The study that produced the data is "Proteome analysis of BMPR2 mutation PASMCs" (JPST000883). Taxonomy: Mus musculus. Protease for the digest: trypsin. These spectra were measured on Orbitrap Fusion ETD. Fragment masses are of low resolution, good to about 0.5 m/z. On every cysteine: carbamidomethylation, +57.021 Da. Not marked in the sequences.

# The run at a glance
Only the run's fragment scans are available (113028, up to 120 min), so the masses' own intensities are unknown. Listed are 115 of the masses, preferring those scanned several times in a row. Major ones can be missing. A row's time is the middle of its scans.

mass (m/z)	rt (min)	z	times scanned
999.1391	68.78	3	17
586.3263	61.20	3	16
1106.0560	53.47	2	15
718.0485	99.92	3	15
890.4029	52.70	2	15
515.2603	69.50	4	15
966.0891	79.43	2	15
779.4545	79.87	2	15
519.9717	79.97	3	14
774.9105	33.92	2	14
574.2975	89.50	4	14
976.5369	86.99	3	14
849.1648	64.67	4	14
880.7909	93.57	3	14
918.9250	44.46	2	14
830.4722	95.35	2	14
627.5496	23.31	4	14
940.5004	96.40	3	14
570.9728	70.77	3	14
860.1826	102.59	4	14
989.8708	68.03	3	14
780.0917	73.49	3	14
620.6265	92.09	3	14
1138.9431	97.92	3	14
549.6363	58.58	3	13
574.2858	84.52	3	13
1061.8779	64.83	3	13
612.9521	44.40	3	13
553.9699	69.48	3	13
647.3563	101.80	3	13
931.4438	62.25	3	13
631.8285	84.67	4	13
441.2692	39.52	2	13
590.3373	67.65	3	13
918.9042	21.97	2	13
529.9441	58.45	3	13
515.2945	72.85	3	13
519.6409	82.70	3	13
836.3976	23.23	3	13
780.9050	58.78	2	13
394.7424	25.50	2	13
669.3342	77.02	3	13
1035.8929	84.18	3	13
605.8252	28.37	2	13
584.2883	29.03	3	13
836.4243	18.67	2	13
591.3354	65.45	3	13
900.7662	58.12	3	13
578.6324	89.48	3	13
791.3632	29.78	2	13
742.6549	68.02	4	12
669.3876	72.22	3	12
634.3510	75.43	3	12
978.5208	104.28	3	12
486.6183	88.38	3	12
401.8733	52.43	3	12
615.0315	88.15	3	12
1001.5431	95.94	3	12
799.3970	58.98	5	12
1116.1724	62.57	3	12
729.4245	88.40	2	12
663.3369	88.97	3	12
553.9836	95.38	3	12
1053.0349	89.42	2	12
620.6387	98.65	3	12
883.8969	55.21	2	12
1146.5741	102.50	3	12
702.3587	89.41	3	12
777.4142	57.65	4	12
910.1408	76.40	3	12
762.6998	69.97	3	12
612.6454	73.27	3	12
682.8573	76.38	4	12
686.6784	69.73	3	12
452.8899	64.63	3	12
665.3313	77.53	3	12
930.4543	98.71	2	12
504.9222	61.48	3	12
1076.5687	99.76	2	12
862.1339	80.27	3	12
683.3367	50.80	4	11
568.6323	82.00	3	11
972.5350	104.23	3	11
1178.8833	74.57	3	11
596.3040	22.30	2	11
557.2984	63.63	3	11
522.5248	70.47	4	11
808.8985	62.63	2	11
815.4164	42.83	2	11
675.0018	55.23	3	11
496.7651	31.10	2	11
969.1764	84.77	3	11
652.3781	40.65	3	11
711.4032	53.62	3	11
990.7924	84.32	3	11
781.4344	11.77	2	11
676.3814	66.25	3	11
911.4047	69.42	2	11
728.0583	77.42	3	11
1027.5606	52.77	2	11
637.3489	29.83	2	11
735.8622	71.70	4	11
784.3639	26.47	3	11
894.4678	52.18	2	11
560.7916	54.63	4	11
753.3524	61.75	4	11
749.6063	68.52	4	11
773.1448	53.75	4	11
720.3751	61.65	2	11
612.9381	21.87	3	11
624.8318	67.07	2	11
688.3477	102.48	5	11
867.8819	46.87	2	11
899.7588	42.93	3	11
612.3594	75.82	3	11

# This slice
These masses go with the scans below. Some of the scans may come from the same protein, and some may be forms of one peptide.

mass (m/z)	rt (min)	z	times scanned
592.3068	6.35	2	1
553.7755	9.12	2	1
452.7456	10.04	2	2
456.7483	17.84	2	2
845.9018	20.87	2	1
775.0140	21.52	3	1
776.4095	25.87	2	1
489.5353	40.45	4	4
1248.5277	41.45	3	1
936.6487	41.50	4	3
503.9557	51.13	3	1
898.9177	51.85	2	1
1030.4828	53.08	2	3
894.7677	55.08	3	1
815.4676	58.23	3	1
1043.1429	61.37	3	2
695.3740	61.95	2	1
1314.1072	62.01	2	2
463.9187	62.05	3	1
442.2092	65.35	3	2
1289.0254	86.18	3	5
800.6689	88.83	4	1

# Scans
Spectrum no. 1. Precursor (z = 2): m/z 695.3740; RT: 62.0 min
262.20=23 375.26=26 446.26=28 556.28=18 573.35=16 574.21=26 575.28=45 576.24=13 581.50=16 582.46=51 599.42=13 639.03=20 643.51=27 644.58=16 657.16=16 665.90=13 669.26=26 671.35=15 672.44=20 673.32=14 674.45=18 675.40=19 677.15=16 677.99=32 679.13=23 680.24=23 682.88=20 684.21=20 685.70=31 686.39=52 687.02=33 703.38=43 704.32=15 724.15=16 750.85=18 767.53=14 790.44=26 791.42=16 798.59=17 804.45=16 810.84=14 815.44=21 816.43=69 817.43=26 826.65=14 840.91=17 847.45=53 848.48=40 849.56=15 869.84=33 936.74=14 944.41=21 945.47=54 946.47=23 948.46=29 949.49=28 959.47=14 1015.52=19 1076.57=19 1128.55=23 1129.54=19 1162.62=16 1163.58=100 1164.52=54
Proposed peptide: LLSMELQEALSR (99%)
Peak labels: 262.20 = y2 | 375.26 = y3 | 446.26 = y4 | 556.28 = b5-H2O | 574.21 = b5 | 575.28 = y5 | 576.24 = y5 isotope | 582.46 = y10^2+ | 639.03 = y11^2+ | 669.26 = b6-H2O | 686.39 = precursor-H2O^2+ | 703.38 = y6 | 704.32 = y6 isotope | 815.44 = b7 | 816.43 = y7 | 817.43 = y7 isotope | 944.41 = b8 | 945.47 = y8 | 946.47 = y8 isotope | 1015.52 = b9 | 1076.57 = y9 | 1128.55 = b10 | 1129.54 = b10 isotope | 1163.58 = y10 | 1164.52 = y10 isotope

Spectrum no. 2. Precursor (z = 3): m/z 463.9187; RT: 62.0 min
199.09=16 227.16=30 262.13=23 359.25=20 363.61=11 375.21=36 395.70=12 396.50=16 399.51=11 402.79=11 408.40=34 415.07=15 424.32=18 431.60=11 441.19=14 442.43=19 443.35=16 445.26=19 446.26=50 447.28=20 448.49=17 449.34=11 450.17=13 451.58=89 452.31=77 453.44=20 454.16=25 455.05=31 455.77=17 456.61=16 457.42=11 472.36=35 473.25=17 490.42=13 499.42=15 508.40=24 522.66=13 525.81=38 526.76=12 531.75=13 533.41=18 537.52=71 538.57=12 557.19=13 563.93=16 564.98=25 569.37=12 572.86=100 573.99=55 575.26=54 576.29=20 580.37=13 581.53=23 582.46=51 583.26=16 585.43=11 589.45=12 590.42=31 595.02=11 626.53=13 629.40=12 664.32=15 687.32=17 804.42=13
Same neutral mass as scan 1, in a different charge state and at about the same time. Recurring here: scan 1's y2, y3, y4, y5 and y10^2+.
Proposed peptide: LLSMELQEALSR (99%)
Peak labels: 227.16 = b2 | 262.13 = y2 | 375.21 = y3 | 408.40 = b7^2+ | 445.26 = b4 | 446.26 = y4 | 447.28 = y4 isotope | 508.40 = b9^2+ | 564.98 = b10^2+ | 575.26 = y5 | 576.29 = y5 isotope | 582.46 = y10^2+ | 687.32 = b6

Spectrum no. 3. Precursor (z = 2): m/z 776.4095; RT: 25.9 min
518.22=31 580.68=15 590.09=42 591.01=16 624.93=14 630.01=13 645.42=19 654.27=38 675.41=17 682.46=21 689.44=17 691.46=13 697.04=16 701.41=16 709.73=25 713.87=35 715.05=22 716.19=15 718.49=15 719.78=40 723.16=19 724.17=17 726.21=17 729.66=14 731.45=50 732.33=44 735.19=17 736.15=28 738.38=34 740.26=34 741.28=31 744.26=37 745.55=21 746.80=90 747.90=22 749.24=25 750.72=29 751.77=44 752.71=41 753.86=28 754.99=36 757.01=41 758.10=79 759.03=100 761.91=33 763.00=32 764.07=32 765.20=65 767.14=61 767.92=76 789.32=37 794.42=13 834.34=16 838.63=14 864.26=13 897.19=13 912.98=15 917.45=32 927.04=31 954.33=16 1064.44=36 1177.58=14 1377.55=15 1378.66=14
Proposed peptide: STGEIFKAQSAGVTR (99%)
Peak labels: 590.09 = y6 | 591.01 = y6 isotope | 682.46 = y13^2+ | 689.44 = b14^2+ | 718.49 = y7 | 767.14 = precursor-H2O^2+ | 789.32 = y8 | 834.34 = b8 | 917.45 = y9 | 1064.44 = y10 | 1177.58 = y11 or b12 | 1377.55 = b14 | 1378.66 = b14 isotope

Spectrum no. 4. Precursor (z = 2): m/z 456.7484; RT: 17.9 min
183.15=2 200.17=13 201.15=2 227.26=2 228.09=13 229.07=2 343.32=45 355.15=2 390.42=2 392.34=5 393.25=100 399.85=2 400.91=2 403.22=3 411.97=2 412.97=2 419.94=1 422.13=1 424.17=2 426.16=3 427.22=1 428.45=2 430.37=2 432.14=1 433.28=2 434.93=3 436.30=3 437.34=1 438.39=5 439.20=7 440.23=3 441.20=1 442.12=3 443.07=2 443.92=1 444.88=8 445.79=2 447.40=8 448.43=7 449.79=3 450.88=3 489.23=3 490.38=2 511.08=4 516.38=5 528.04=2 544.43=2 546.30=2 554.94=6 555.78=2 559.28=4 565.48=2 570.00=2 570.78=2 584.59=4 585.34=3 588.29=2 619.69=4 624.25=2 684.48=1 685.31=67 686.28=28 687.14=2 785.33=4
Proposed peptide: GAVTSGPAPR (30%); alternatively NLPVGEAGR (20%)
Peak labels, taking the likeliest candidate: 200.17 = a3 | 228.09 = b3 | 343.32 = y3 or y7^2+ | 440.23 = y4 | 447.40 = precursor-H2O^2+ | 685.31 = y7 | 686.28 = y7 isotope

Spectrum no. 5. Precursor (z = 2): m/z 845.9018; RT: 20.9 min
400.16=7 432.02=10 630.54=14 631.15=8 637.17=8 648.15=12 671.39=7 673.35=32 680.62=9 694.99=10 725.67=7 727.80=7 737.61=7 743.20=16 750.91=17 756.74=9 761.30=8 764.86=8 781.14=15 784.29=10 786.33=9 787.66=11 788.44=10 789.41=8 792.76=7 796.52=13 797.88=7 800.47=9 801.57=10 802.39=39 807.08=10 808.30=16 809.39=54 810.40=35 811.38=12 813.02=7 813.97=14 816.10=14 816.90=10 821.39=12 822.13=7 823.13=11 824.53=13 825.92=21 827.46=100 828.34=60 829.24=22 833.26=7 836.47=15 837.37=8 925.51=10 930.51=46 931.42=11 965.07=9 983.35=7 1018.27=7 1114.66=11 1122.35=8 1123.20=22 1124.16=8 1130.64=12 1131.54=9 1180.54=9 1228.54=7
Proposed peptide: [Acetyl]-MEEESIKEGSEKPR (99%)
Peak labels: 400.16 = y3 | 432.02 = b3 | 630.54 = y11^2+ | 648.15 = b5 | 673.35 = y6 | 694.99 = y12^2+ | 743.20 = b6-H2O | 761.30 = b6 | 802.39 = y7 | 930.51 = y8 | 931.42 = y8 isotope | 1130.64 = y10 | 1131.54 = y10 isotope

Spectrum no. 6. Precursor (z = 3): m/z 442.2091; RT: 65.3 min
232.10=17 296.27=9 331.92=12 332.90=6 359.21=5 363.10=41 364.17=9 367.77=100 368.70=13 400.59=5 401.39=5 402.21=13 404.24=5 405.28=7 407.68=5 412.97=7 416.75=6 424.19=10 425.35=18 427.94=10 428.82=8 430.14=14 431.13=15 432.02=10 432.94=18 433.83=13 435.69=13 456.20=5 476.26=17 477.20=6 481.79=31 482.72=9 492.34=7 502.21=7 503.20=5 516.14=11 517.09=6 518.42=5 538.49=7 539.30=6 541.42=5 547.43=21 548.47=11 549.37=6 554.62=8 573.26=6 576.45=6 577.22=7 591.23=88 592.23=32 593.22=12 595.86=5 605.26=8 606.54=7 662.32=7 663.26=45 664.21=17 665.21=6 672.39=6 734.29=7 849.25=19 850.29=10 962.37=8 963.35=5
Proposed peptide: ACGLNFADLMGR (99%)
Peak labels: 232.10 = y2 | 296.27 = y5^2+ | 331.92 = y6^2+ or b6^2+ | 363.10 = y3 | 364.17 = y3 isotope | 367.77 = b7^2+ | 402.21 = b4 | 405.28 = y7^2+ | 425.35 = b8^2+ | 476.26 = y4 | 477.20 = y4 isotope | 481.79 = b9^2+ | 516.14 = b5 | 547.43 = y10^2+ or b10^2+ | 573.26 = y5-H2O | 591.23 = y5 | 592.23 = y5 isotope | 662.32 = y6 | 663.26 = b6 | 664.21 = b6 isotope | 734.29 = b7 | 849.25 = b8 | 850.29 = b8 isotope | 962.37 = b9 | 963.35 = b9 isotope

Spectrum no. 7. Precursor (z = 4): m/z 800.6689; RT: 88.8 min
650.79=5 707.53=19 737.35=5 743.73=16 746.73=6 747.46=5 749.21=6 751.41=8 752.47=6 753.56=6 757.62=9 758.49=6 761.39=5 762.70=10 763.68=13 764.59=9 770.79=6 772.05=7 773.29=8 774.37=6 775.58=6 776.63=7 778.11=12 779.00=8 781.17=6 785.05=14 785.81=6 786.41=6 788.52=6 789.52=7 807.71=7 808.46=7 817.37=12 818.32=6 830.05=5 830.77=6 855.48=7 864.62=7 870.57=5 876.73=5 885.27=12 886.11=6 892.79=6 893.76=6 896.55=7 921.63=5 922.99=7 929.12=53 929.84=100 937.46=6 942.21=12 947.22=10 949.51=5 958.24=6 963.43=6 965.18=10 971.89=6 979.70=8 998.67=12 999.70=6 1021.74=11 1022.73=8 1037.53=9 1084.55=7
Proposed peptide: FMCAQLPNPVLDSISIIDTPGILSGEKQR (90%)
Peak labels: 707.53 = y13^2+ | 751.41 = b6 | 785.05 = b14-H2O^2+ or y22^3+ | 817.37 = y7 | 818.32 = y7 isotope | 965.18 = y18^2+ | 1021.74 = y19^2+ | 1084.55 = y10

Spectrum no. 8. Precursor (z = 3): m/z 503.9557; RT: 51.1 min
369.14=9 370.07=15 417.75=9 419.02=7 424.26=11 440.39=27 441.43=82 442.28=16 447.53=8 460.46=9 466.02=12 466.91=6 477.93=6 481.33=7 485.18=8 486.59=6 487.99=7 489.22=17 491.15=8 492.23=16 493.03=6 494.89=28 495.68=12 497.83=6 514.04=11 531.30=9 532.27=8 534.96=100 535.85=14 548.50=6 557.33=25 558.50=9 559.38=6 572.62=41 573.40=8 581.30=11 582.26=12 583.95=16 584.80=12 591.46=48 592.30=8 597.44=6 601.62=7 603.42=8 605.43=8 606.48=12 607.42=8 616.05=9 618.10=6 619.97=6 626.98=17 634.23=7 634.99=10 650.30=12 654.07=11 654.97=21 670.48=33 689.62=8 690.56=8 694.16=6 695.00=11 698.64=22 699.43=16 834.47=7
Proposed peptide: LGSALGGPYLGVHLR (90%)
Peak labels: 424.26 = b5-H2O | 477.93 = y8^2+ | 481.33 = b6-H2O | 534.96 = y10^2+ | 581.30 = y5 | 591.46 = y11^2+ | 626.98 = y12^2+ | 670.48 = y13^2+

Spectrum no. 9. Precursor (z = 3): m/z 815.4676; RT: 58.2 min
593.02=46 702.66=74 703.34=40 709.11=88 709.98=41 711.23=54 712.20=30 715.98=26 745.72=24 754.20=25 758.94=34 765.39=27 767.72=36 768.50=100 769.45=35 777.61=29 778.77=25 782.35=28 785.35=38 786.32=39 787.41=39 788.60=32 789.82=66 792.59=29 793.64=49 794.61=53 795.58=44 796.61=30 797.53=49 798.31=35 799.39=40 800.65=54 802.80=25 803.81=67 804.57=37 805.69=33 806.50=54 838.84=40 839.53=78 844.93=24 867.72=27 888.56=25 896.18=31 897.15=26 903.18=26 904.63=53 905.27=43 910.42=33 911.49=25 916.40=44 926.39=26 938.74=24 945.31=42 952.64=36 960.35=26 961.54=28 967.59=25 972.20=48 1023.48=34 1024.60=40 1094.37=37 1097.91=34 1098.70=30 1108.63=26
Proposed peptide: EKPGRDVLEPTQALAAGAVPILAK (90%)
Peak labels: 765.39 = b7-NH3 | 768.50 = y8 | 769.45 = y8 isotope | 782.35 = b7 | 839.53 = y9 | 867.72 = b17^2+ | 903.18 = b18^2+ | 910.42 = y10 | 911.49 = y10 isotope | 952.64 = b19^2+ | 1023.48 = y11 | 1024.60 = b9 | 1094.37 = y22^2+

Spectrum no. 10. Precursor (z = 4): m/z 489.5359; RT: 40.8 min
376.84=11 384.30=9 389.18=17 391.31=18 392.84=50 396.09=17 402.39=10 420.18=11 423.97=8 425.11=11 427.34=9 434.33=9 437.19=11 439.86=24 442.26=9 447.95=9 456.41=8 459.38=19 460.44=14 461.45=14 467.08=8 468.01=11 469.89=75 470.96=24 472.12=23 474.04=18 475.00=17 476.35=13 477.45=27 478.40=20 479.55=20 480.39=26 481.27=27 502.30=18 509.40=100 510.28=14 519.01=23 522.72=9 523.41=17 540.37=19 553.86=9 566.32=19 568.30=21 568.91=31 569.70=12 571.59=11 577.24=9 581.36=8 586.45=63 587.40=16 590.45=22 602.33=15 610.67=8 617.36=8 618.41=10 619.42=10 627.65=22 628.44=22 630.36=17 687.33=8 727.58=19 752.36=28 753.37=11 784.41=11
Proposed peptide: LQSRPAVPPAPGPGQLTLR (99%)
Peak labels: 389.18 = y3 | 392.84 = y7^2+ | 469.89 = y9^2+ | 474.04 = b9^2+ | 502.30 = y4 | 509.40 = b10^2+ | 553.86 = y11^2+ | 586.45 = b12^2+ | 602.33 = y12^2+ | 630.36 = y5 | 687.33 = y6 or y14^2+ | 752.36 = b7 | 753.37 = b7 isotope | 784.41 = y7

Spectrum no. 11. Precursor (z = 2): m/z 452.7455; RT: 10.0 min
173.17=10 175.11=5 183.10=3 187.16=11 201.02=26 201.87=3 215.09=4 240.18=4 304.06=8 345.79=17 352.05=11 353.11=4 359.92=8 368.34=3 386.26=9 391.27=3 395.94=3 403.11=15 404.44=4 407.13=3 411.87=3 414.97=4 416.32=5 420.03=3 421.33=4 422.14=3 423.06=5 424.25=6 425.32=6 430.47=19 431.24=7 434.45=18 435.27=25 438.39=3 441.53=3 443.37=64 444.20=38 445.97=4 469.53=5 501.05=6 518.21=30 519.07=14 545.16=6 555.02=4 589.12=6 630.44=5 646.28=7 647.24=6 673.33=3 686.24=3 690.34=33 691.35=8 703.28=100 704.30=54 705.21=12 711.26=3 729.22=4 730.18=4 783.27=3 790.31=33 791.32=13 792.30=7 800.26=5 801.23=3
Proposed peptide: VTVSSAQGR (99%)
Peak labels: 173.17 = a2 | 175.11 = y1 | 183.10 = b2-H2O | 201.02 = b2 | 215.09 = y2-NH3 | 403.11 = y8^2+ | 443.37 = precursor-H2O^2+ | 518.21 = y5 | 545.16 = b6 | 673.33 = b7 | 686.24 = y7-H2O | 704.30 = y7 | 705.21 = y7 isotope

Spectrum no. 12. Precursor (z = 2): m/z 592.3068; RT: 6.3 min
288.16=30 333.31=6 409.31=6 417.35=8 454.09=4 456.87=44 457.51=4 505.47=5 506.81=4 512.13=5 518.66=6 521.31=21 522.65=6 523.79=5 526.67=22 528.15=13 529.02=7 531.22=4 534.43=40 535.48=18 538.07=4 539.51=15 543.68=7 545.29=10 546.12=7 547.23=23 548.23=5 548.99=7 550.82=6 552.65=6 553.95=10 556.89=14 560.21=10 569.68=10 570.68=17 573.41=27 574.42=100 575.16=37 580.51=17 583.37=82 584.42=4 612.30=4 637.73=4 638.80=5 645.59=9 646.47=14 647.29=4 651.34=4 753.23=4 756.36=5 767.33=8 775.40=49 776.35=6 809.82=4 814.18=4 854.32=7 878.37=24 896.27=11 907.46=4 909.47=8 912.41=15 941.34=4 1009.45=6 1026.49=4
Proposed peptide: AAEHETKELR (99%)
Peak labels: 288.16 = y2 | 417.35 = y3 | 456.87 = y7^2+ | 521.31 = y8^2+ | 545.29 = y4 | 556.89 = y9^2+ | 583.37 = precursor-H2O^2+ | 646.47 = y5 | 647.29 = y5 isotope | 767.33 = b7 | 775.40 = y6 | 776.35 = y6 isotope | 878.37 = b8-H2O | 896.27 = b8 | 912.41 = y7 | 1009.45 = b9

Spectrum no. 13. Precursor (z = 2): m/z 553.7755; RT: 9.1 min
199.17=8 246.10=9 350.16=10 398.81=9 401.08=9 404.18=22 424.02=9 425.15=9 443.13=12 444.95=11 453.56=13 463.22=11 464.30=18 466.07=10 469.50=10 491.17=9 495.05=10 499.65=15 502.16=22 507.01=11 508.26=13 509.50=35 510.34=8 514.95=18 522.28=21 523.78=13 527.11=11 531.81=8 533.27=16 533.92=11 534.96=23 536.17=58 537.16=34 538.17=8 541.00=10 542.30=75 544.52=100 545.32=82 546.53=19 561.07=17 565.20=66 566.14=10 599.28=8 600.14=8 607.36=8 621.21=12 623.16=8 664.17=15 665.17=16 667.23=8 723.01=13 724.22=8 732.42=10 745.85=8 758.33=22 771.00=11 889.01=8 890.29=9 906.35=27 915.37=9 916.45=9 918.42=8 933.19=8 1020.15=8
Proposed peptide: ISNQVTDSSR (99%)
Peak labels: 425.15 = b4-H2O | 443.13 = b4 | 464.30 = y4 | 542.30 = b5 | 544.52 = precursor-H2O^2+ | 565.20 = y5 | 566.14 = y5 isotope | 664.17 = y6 | 758.33 = b7 | 906.35 = y8 | 915.37 = b9-NH3

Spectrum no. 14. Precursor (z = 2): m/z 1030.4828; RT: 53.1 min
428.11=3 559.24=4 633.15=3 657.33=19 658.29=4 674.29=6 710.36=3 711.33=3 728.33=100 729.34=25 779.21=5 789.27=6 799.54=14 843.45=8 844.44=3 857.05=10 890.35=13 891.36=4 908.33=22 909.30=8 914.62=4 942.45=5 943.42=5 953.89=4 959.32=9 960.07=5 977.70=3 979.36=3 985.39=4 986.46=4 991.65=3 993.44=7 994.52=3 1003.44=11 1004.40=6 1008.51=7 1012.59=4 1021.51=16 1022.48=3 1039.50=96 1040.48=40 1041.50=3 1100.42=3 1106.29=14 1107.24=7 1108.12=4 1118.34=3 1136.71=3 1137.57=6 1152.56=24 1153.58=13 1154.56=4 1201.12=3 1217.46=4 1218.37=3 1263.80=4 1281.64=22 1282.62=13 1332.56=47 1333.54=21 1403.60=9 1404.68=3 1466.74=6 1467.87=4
Proposed peptide: TMDDMGKEIPVDAPWQAR (99%)
Peak labels: 633.15 = b6-H2O | 657.33 = y5 | 658.29 = y5 isotope | 710.36 = y6-H2O | 728.33 = y6 | 729.34 = y6 isotope | 779.21 = b7 | 799.54 = y14^2+ | 843.45 = y7 | 844.44 = y7 isotope | 857.05 = y15^2+ | 890.35 = b8-H2O | 908.33 = b8 | 909.30 = b8 isotope | 914.62 = y16^2+ | 942.45 = y8 | 993.44 = a9 | 1003.44 = b9-H2O | 1039.50 = y9 | 1040.48 = y9 isotope | 1100.42 = b10-H2O | 1118.34 = b10 | 1152.56 = y10 | 1153.58 = y10 isotope | 1217.46 = b11 | 1218.37 = b11 isotope | 1281.64 = y11 | 1282.62 = y11 isotope | 1332.56 = b12 | 1333.54 = b12 isotope | 1403.60 = b13 | 1404.68 = b13 isotope | 1466.74 = y13 | 1467.87 = y13 isotope

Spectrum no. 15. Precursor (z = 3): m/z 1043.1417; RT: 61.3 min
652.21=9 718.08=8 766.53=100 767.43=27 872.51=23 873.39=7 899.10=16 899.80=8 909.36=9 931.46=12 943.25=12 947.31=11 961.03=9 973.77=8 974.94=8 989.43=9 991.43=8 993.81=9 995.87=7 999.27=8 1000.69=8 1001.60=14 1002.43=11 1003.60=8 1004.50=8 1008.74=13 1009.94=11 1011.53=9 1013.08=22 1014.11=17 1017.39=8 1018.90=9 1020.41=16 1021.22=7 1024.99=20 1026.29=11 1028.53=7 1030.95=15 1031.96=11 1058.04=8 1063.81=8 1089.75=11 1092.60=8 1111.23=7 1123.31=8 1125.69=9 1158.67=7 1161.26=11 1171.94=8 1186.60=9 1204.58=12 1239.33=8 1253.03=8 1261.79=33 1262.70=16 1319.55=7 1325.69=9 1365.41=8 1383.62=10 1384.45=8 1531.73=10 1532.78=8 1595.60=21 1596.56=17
Proposed peptide: MGFGPDPTFSSCVPDPPVISEEKGPCYR as its M+1 isotope (90%)
Peak labels: 652.21 = y5 | 718.08 = y12^2+ | 766.53 = y13^2+ | 872.51 = y15^2+ | 909.36 = y7 | 999.27 = y27^3+ | 1001.60 = b19^2+ | 1125.69 = y9 | 1261.79 = y22^2+ | 1383.62 = b13 | 1384.45 = b13 isotope | 1531.73 = y13 | 1532.78 = y13 isotope | 1595.60 = b15 | 1596.56 = b15 isotope

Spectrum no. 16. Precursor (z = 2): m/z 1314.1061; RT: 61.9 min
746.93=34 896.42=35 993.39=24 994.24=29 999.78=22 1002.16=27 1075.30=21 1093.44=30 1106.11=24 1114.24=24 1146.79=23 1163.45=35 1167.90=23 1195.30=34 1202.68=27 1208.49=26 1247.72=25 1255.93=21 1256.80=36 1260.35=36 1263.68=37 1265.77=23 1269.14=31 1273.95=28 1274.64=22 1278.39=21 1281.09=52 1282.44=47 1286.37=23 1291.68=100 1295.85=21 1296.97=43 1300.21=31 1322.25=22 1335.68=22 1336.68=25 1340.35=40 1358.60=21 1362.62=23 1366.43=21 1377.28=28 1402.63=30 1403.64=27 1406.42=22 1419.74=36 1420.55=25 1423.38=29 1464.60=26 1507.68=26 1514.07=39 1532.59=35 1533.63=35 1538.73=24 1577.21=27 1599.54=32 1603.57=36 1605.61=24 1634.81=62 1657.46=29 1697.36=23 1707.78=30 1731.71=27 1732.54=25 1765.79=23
Proposed peptide: DVKQFYDQALQQAVMDDDANNAK (90%)
Peak labels: 896.42 = b7 | 993.39 = y9 | 1163.45 = y11 | 1208.49 = b10 | 1256.80 = y22^2+ | 1291.68 = y12 | 1336.68 = b11 | 1419.74 = y13 | 1420.55 = y13 isotope | 1464.60 = b12 | 1532.59 = y14 | 1533.63 = y14 isotope | 1603.57 = y15 | 1634.81 = b14 | 1731.71 = y16 | 1732.54 = y16 isotope | 1765.79 = b15

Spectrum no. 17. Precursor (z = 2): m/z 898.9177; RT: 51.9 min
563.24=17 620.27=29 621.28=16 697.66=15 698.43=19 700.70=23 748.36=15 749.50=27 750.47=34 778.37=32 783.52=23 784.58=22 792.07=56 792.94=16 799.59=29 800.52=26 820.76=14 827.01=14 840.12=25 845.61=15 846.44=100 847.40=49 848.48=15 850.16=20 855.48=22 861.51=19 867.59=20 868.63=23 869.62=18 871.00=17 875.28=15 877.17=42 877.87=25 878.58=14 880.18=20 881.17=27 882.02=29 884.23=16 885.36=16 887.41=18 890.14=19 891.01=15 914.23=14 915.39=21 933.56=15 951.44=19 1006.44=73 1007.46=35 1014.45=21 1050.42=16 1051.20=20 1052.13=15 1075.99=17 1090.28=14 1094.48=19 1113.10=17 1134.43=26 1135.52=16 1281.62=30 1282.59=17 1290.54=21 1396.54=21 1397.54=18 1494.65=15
Proposed peptide: TISVDFQCPEGPGFSR (99%)
Peak labels: 563.24 = y5 | 620.27 = y6 | 621.28 = y6 isotope | 748.36 = y13^2+ | 749.50 = y7 | 792.07 = y14^2+ | 846.44 = y8 | 847.40 = y8 isotope | 890.14 = precursor-H2O^2+ | 951.44 = b8 | 1006.44 = y9 | 1007.46 = y9 isotope | 1134.43 = y10 | 1135.52 = y10 isotope | 1281.62 = y11 | 1282.59 = y11 isotope | 1396.54 = y12 | 1397.54 = y12 isotope

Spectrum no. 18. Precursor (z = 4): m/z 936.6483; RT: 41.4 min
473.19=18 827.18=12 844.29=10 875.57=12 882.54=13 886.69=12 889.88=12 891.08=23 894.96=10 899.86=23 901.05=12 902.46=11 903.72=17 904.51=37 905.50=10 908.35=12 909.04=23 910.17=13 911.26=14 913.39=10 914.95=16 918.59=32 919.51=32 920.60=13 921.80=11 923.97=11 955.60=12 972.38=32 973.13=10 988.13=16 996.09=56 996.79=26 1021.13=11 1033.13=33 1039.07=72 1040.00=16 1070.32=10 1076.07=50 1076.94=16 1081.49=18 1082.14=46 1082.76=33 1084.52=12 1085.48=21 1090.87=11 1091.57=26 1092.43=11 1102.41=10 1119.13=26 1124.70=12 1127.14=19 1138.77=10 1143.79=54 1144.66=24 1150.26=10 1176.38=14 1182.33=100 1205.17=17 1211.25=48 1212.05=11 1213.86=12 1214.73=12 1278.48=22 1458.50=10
Proposed peptide: ISDGQEEADDEEEEEEEEITKTSGNPKHDPEDL (90%)
Peak labels: 473.19 = y4 | 891.08 = y16^2+ | 909.04 = b16-H2O^2+ | 955.60 = y17^2+ | 972.38 = y25^3+ | 996.09 = y26^3+ | 1039.07 = y27^3+ | 1082.14 = y28^3+ | 1084.52 = y19^2+ | 1124.70 = y29^3+ | 1143.79 = y30^3+ | 1211.25 = y32^3+ | 1213.86 = y21^2+ | 1278.48 = y22^2+

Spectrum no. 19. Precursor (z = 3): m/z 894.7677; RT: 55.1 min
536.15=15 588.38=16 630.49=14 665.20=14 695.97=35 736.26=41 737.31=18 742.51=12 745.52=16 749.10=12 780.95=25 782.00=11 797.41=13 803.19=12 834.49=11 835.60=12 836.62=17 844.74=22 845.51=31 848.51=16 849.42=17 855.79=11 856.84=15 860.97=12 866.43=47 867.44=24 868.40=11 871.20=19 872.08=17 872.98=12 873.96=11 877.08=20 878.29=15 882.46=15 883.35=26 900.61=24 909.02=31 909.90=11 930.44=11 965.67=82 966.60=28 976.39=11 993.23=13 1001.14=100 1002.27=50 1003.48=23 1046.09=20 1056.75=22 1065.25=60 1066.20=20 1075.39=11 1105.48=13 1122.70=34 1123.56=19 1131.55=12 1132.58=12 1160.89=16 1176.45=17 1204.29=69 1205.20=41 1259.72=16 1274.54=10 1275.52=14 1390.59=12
Proposed peptide: QFYDQALQQAVMDDDANNAKAVVK (90%)
Peak labels: 536.15 = b4-H2O | 630.49 = y12^2+ | 665.20 = b5-NH3 | 695.97 = y13^2+ | 736.26 = b6-NH3 or y14-H2O^2+ | 745.52 = y14^2+ | 780.95 = y15^2+ | 849.42 = b7-NH3 | 866.43 = b7 | 867.44 = b7 isotope | 909.02 = y17^2+ | 965.67 = y18^2+ | 976.39 = b8-H2O | 1001.14 = y19^2+ | 1065.25 = y20^2+ | 1105.48 = b9-NH3 | 1122.70 = y21^2+ | 1176.45 = b10-NH3 | 1204.29 = y22^2+ | 1259.72 = y12 | 1274.54 = b11-H2O | 1275.52 = b11-NH3 | 1390.59 = y13

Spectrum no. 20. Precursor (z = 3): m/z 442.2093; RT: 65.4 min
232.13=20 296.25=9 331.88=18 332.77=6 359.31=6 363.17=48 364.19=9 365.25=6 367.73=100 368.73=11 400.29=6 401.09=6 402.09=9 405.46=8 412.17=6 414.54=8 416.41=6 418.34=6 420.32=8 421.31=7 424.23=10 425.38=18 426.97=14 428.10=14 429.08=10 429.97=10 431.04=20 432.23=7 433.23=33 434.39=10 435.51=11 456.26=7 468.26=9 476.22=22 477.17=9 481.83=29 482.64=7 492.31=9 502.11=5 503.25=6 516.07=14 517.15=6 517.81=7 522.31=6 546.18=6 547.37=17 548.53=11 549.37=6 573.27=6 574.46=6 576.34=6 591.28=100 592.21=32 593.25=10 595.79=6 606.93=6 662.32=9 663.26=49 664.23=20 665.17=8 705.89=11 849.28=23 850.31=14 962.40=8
The same precursor as scan 6 and at about the same time. Recurring here: scan 6's b9^2+, y2, y3, y4, y5, y5^2+, y6 and y7^2+.
Proposed peptide: ACGLNFADLMGR (99%)
Peak labels: 232.13 = y2 | 296.25 = y5^2+ | 331.88 = y6^2+ | 363.17 = y3 | 364.19 = y3 isotope | 367.73 = b7^2+ | 402.09 = b4 | 405.46 = y7^2+ | 425.38 = b8^2+ | 476.22 = y4 | 477.17 = y4 isotope | 481.83 = b9^2+ | 516.07 = b5 | 517.15 = b5 isotope | 547.37 = y10^2+ or b10^2+ | 573.27 = y5-H2O | 591.28 = y5 | 592.21 = y5 isotope | 662.32 = y6 | 663.26 = b6 | 664.23 = b6 isotope | 849.28 = b8 | 850.31 = b8 isotope | 962.40 = b9

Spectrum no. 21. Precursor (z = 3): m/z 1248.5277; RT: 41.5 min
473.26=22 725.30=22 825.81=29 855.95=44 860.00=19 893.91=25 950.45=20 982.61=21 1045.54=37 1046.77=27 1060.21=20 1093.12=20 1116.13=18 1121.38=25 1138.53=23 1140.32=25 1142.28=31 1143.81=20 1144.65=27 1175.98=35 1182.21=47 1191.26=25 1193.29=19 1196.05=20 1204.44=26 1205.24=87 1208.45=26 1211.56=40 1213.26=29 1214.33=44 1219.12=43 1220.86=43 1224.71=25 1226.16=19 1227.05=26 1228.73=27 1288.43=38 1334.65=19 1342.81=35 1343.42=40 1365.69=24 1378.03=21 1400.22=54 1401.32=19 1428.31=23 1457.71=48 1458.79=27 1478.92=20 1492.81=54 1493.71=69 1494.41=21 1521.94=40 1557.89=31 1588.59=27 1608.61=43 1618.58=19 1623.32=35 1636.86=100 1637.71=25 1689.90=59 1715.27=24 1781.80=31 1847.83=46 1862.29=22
Proposed peptide: ISDGQEEADDEEEEEEEEITKTSGNPKHDPEDL (90%)
Peak labels: 473.26 = y4 | 725.30 = y6 | 950.45 = y8 | 982.61 = b17^2+ | 1060.21 = b10 | 1121.38 = y10 | 1143.81 = y30^3+ | 1182.21 = y31^3+ | 1208.45 = y11 | 1342.81 = y23^2+ | 1400.22 = y24^2+ | 1457.71 = y25^2+ | 1557.89 = y27^2+

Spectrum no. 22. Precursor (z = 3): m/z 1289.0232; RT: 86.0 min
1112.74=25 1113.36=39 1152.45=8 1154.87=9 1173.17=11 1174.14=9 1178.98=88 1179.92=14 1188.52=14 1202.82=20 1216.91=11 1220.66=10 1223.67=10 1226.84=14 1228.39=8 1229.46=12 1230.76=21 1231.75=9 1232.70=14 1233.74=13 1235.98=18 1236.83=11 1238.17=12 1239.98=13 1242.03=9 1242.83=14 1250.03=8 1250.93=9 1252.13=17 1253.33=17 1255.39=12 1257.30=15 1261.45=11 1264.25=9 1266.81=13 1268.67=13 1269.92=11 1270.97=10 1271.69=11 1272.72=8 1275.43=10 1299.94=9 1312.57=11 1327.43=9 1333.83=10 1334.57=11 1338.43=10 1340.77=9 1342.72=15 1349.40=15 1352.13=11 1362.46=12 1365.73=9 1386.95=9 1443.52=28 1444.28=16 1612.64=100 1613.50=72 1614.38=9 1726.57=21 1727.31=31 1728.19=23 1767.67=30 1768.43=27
Proposed peptide: no confident match

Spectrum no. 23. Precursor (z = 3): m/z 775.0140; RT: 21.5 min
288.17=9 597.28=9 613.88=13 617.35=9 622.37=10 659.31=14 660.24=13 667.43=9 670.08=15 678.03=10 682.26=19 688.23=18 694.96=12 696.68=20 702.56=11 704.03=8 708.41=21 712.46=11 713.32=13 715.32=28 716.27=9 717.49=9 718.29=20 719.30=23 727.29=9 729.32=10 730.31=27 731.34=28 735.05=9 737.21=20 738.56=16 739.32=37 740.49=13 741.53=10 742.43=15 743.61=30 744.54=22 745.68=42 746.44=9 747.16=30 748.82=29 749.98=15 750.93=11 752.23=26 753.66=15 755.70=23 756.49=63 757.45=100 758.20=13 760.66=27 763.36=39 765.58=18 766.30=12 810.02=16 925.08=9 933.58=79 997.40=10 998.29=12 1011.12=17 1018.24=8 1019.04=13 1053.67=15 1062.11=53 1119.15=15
Proposed peptide: SIEQSCDQDENGNRTSVDLR (90%)
Peak labels: 288.17 = y2 | 682.26 = b12^2+ | 688.23 = y12^2+ or b6-NH3 | 739.32 = b13^2+ | 810.02 = y14^2+ | 933.58 = y16^2+ | 997.40 = y17^2+ | 1062.11 = y18^2+

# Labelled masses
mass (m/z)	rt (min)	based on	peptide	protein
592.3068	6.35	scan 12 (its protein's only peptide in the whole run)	AAEHETKELR	Slc43a3 (rests on one peptide)
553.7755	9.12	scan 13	ISNQVTDSSR	Daam1
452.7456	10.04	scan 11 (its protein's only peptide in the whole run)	VTVSSAQGR	Dst (or a close relative) (rests on one peptide)
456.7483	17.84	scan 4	GAVTSGPAPR (only a guess)	Cmas, if the peptide is right
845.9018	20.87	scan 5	[Acetyl]-MEEESIKEGSEKPR	Plekho2
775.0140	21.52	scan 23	SIEQSCDQDENGNRTSVDLR	Stx2
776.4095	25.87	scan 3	STGEIFKAQSAGVTR	Cast
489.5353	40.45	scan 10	LQSRPAVPPAPGPGQLTLR	Vat1
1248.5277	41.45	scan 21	ISDGQEEADDEEEEEEEEITKTSGNPKHDPEDL	Cnpy4
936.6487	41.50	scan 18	ISDGQEEADDEEEEEEEEITKTSGNPKHDPEDL	Cnpy4
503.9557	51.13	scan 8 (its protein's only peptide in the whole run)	LGSALGGPYLGVHLR	Pofut2 (rests on one peptide)
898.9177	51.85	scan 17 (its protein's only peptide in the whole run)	TISVDFQCPEGPGFSR	Ccn4 (rests on one peptide)
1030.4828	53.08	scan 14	TMDDMGKEIPVDAPWQAR	Maoa
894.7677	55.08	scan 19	QFYDQALQQAVMDDDANNAKAVVK	Cd81
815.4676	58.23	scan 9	EKPGRDVLEPTQALAAGAVPILAK	Akap12
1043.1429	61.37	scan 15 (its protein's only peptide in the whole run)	MGFGPDPTFSSCVPDPPVISEEKGPCYR as its M+1 isotope	Ltbp1 (rests on one peptide)
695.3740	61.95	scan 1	LLSMELQEALSR	Cnpy4
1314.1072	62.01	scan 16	DVKQFYDQALQQAVMDDDANNAK	Cd81
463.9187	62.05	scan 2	LLSMELQEALSR	Cnpy4
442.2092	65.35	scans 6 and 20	ACGLNFADLMGR	Vat1
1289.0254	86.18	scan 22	unlabelled	-
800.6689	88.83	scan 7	FMCAQLPNPVLDSISIIDTPGILSGEKQR	Ehd1

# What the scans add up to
- Scans 1, 2, 18 and 21: 2 peptides of Protein canopy homolog 4 (Cnpy4, Q8BQ47). These scans cover residues 49-60 and 213-245 of its 245 residues.
- Scans 6, 10 and 20: 2 peptides of Synaptic vesicle membrane protein VAT-1 homolog (Vat1, Q62465). These scans cover residues 77-95 and 98-109 of its 406 residues.
- Scans 16 and 19: 2 peptides of CD81 antigen (Cd81, P35762). These scans cover residues 122-148 of its 236 residues.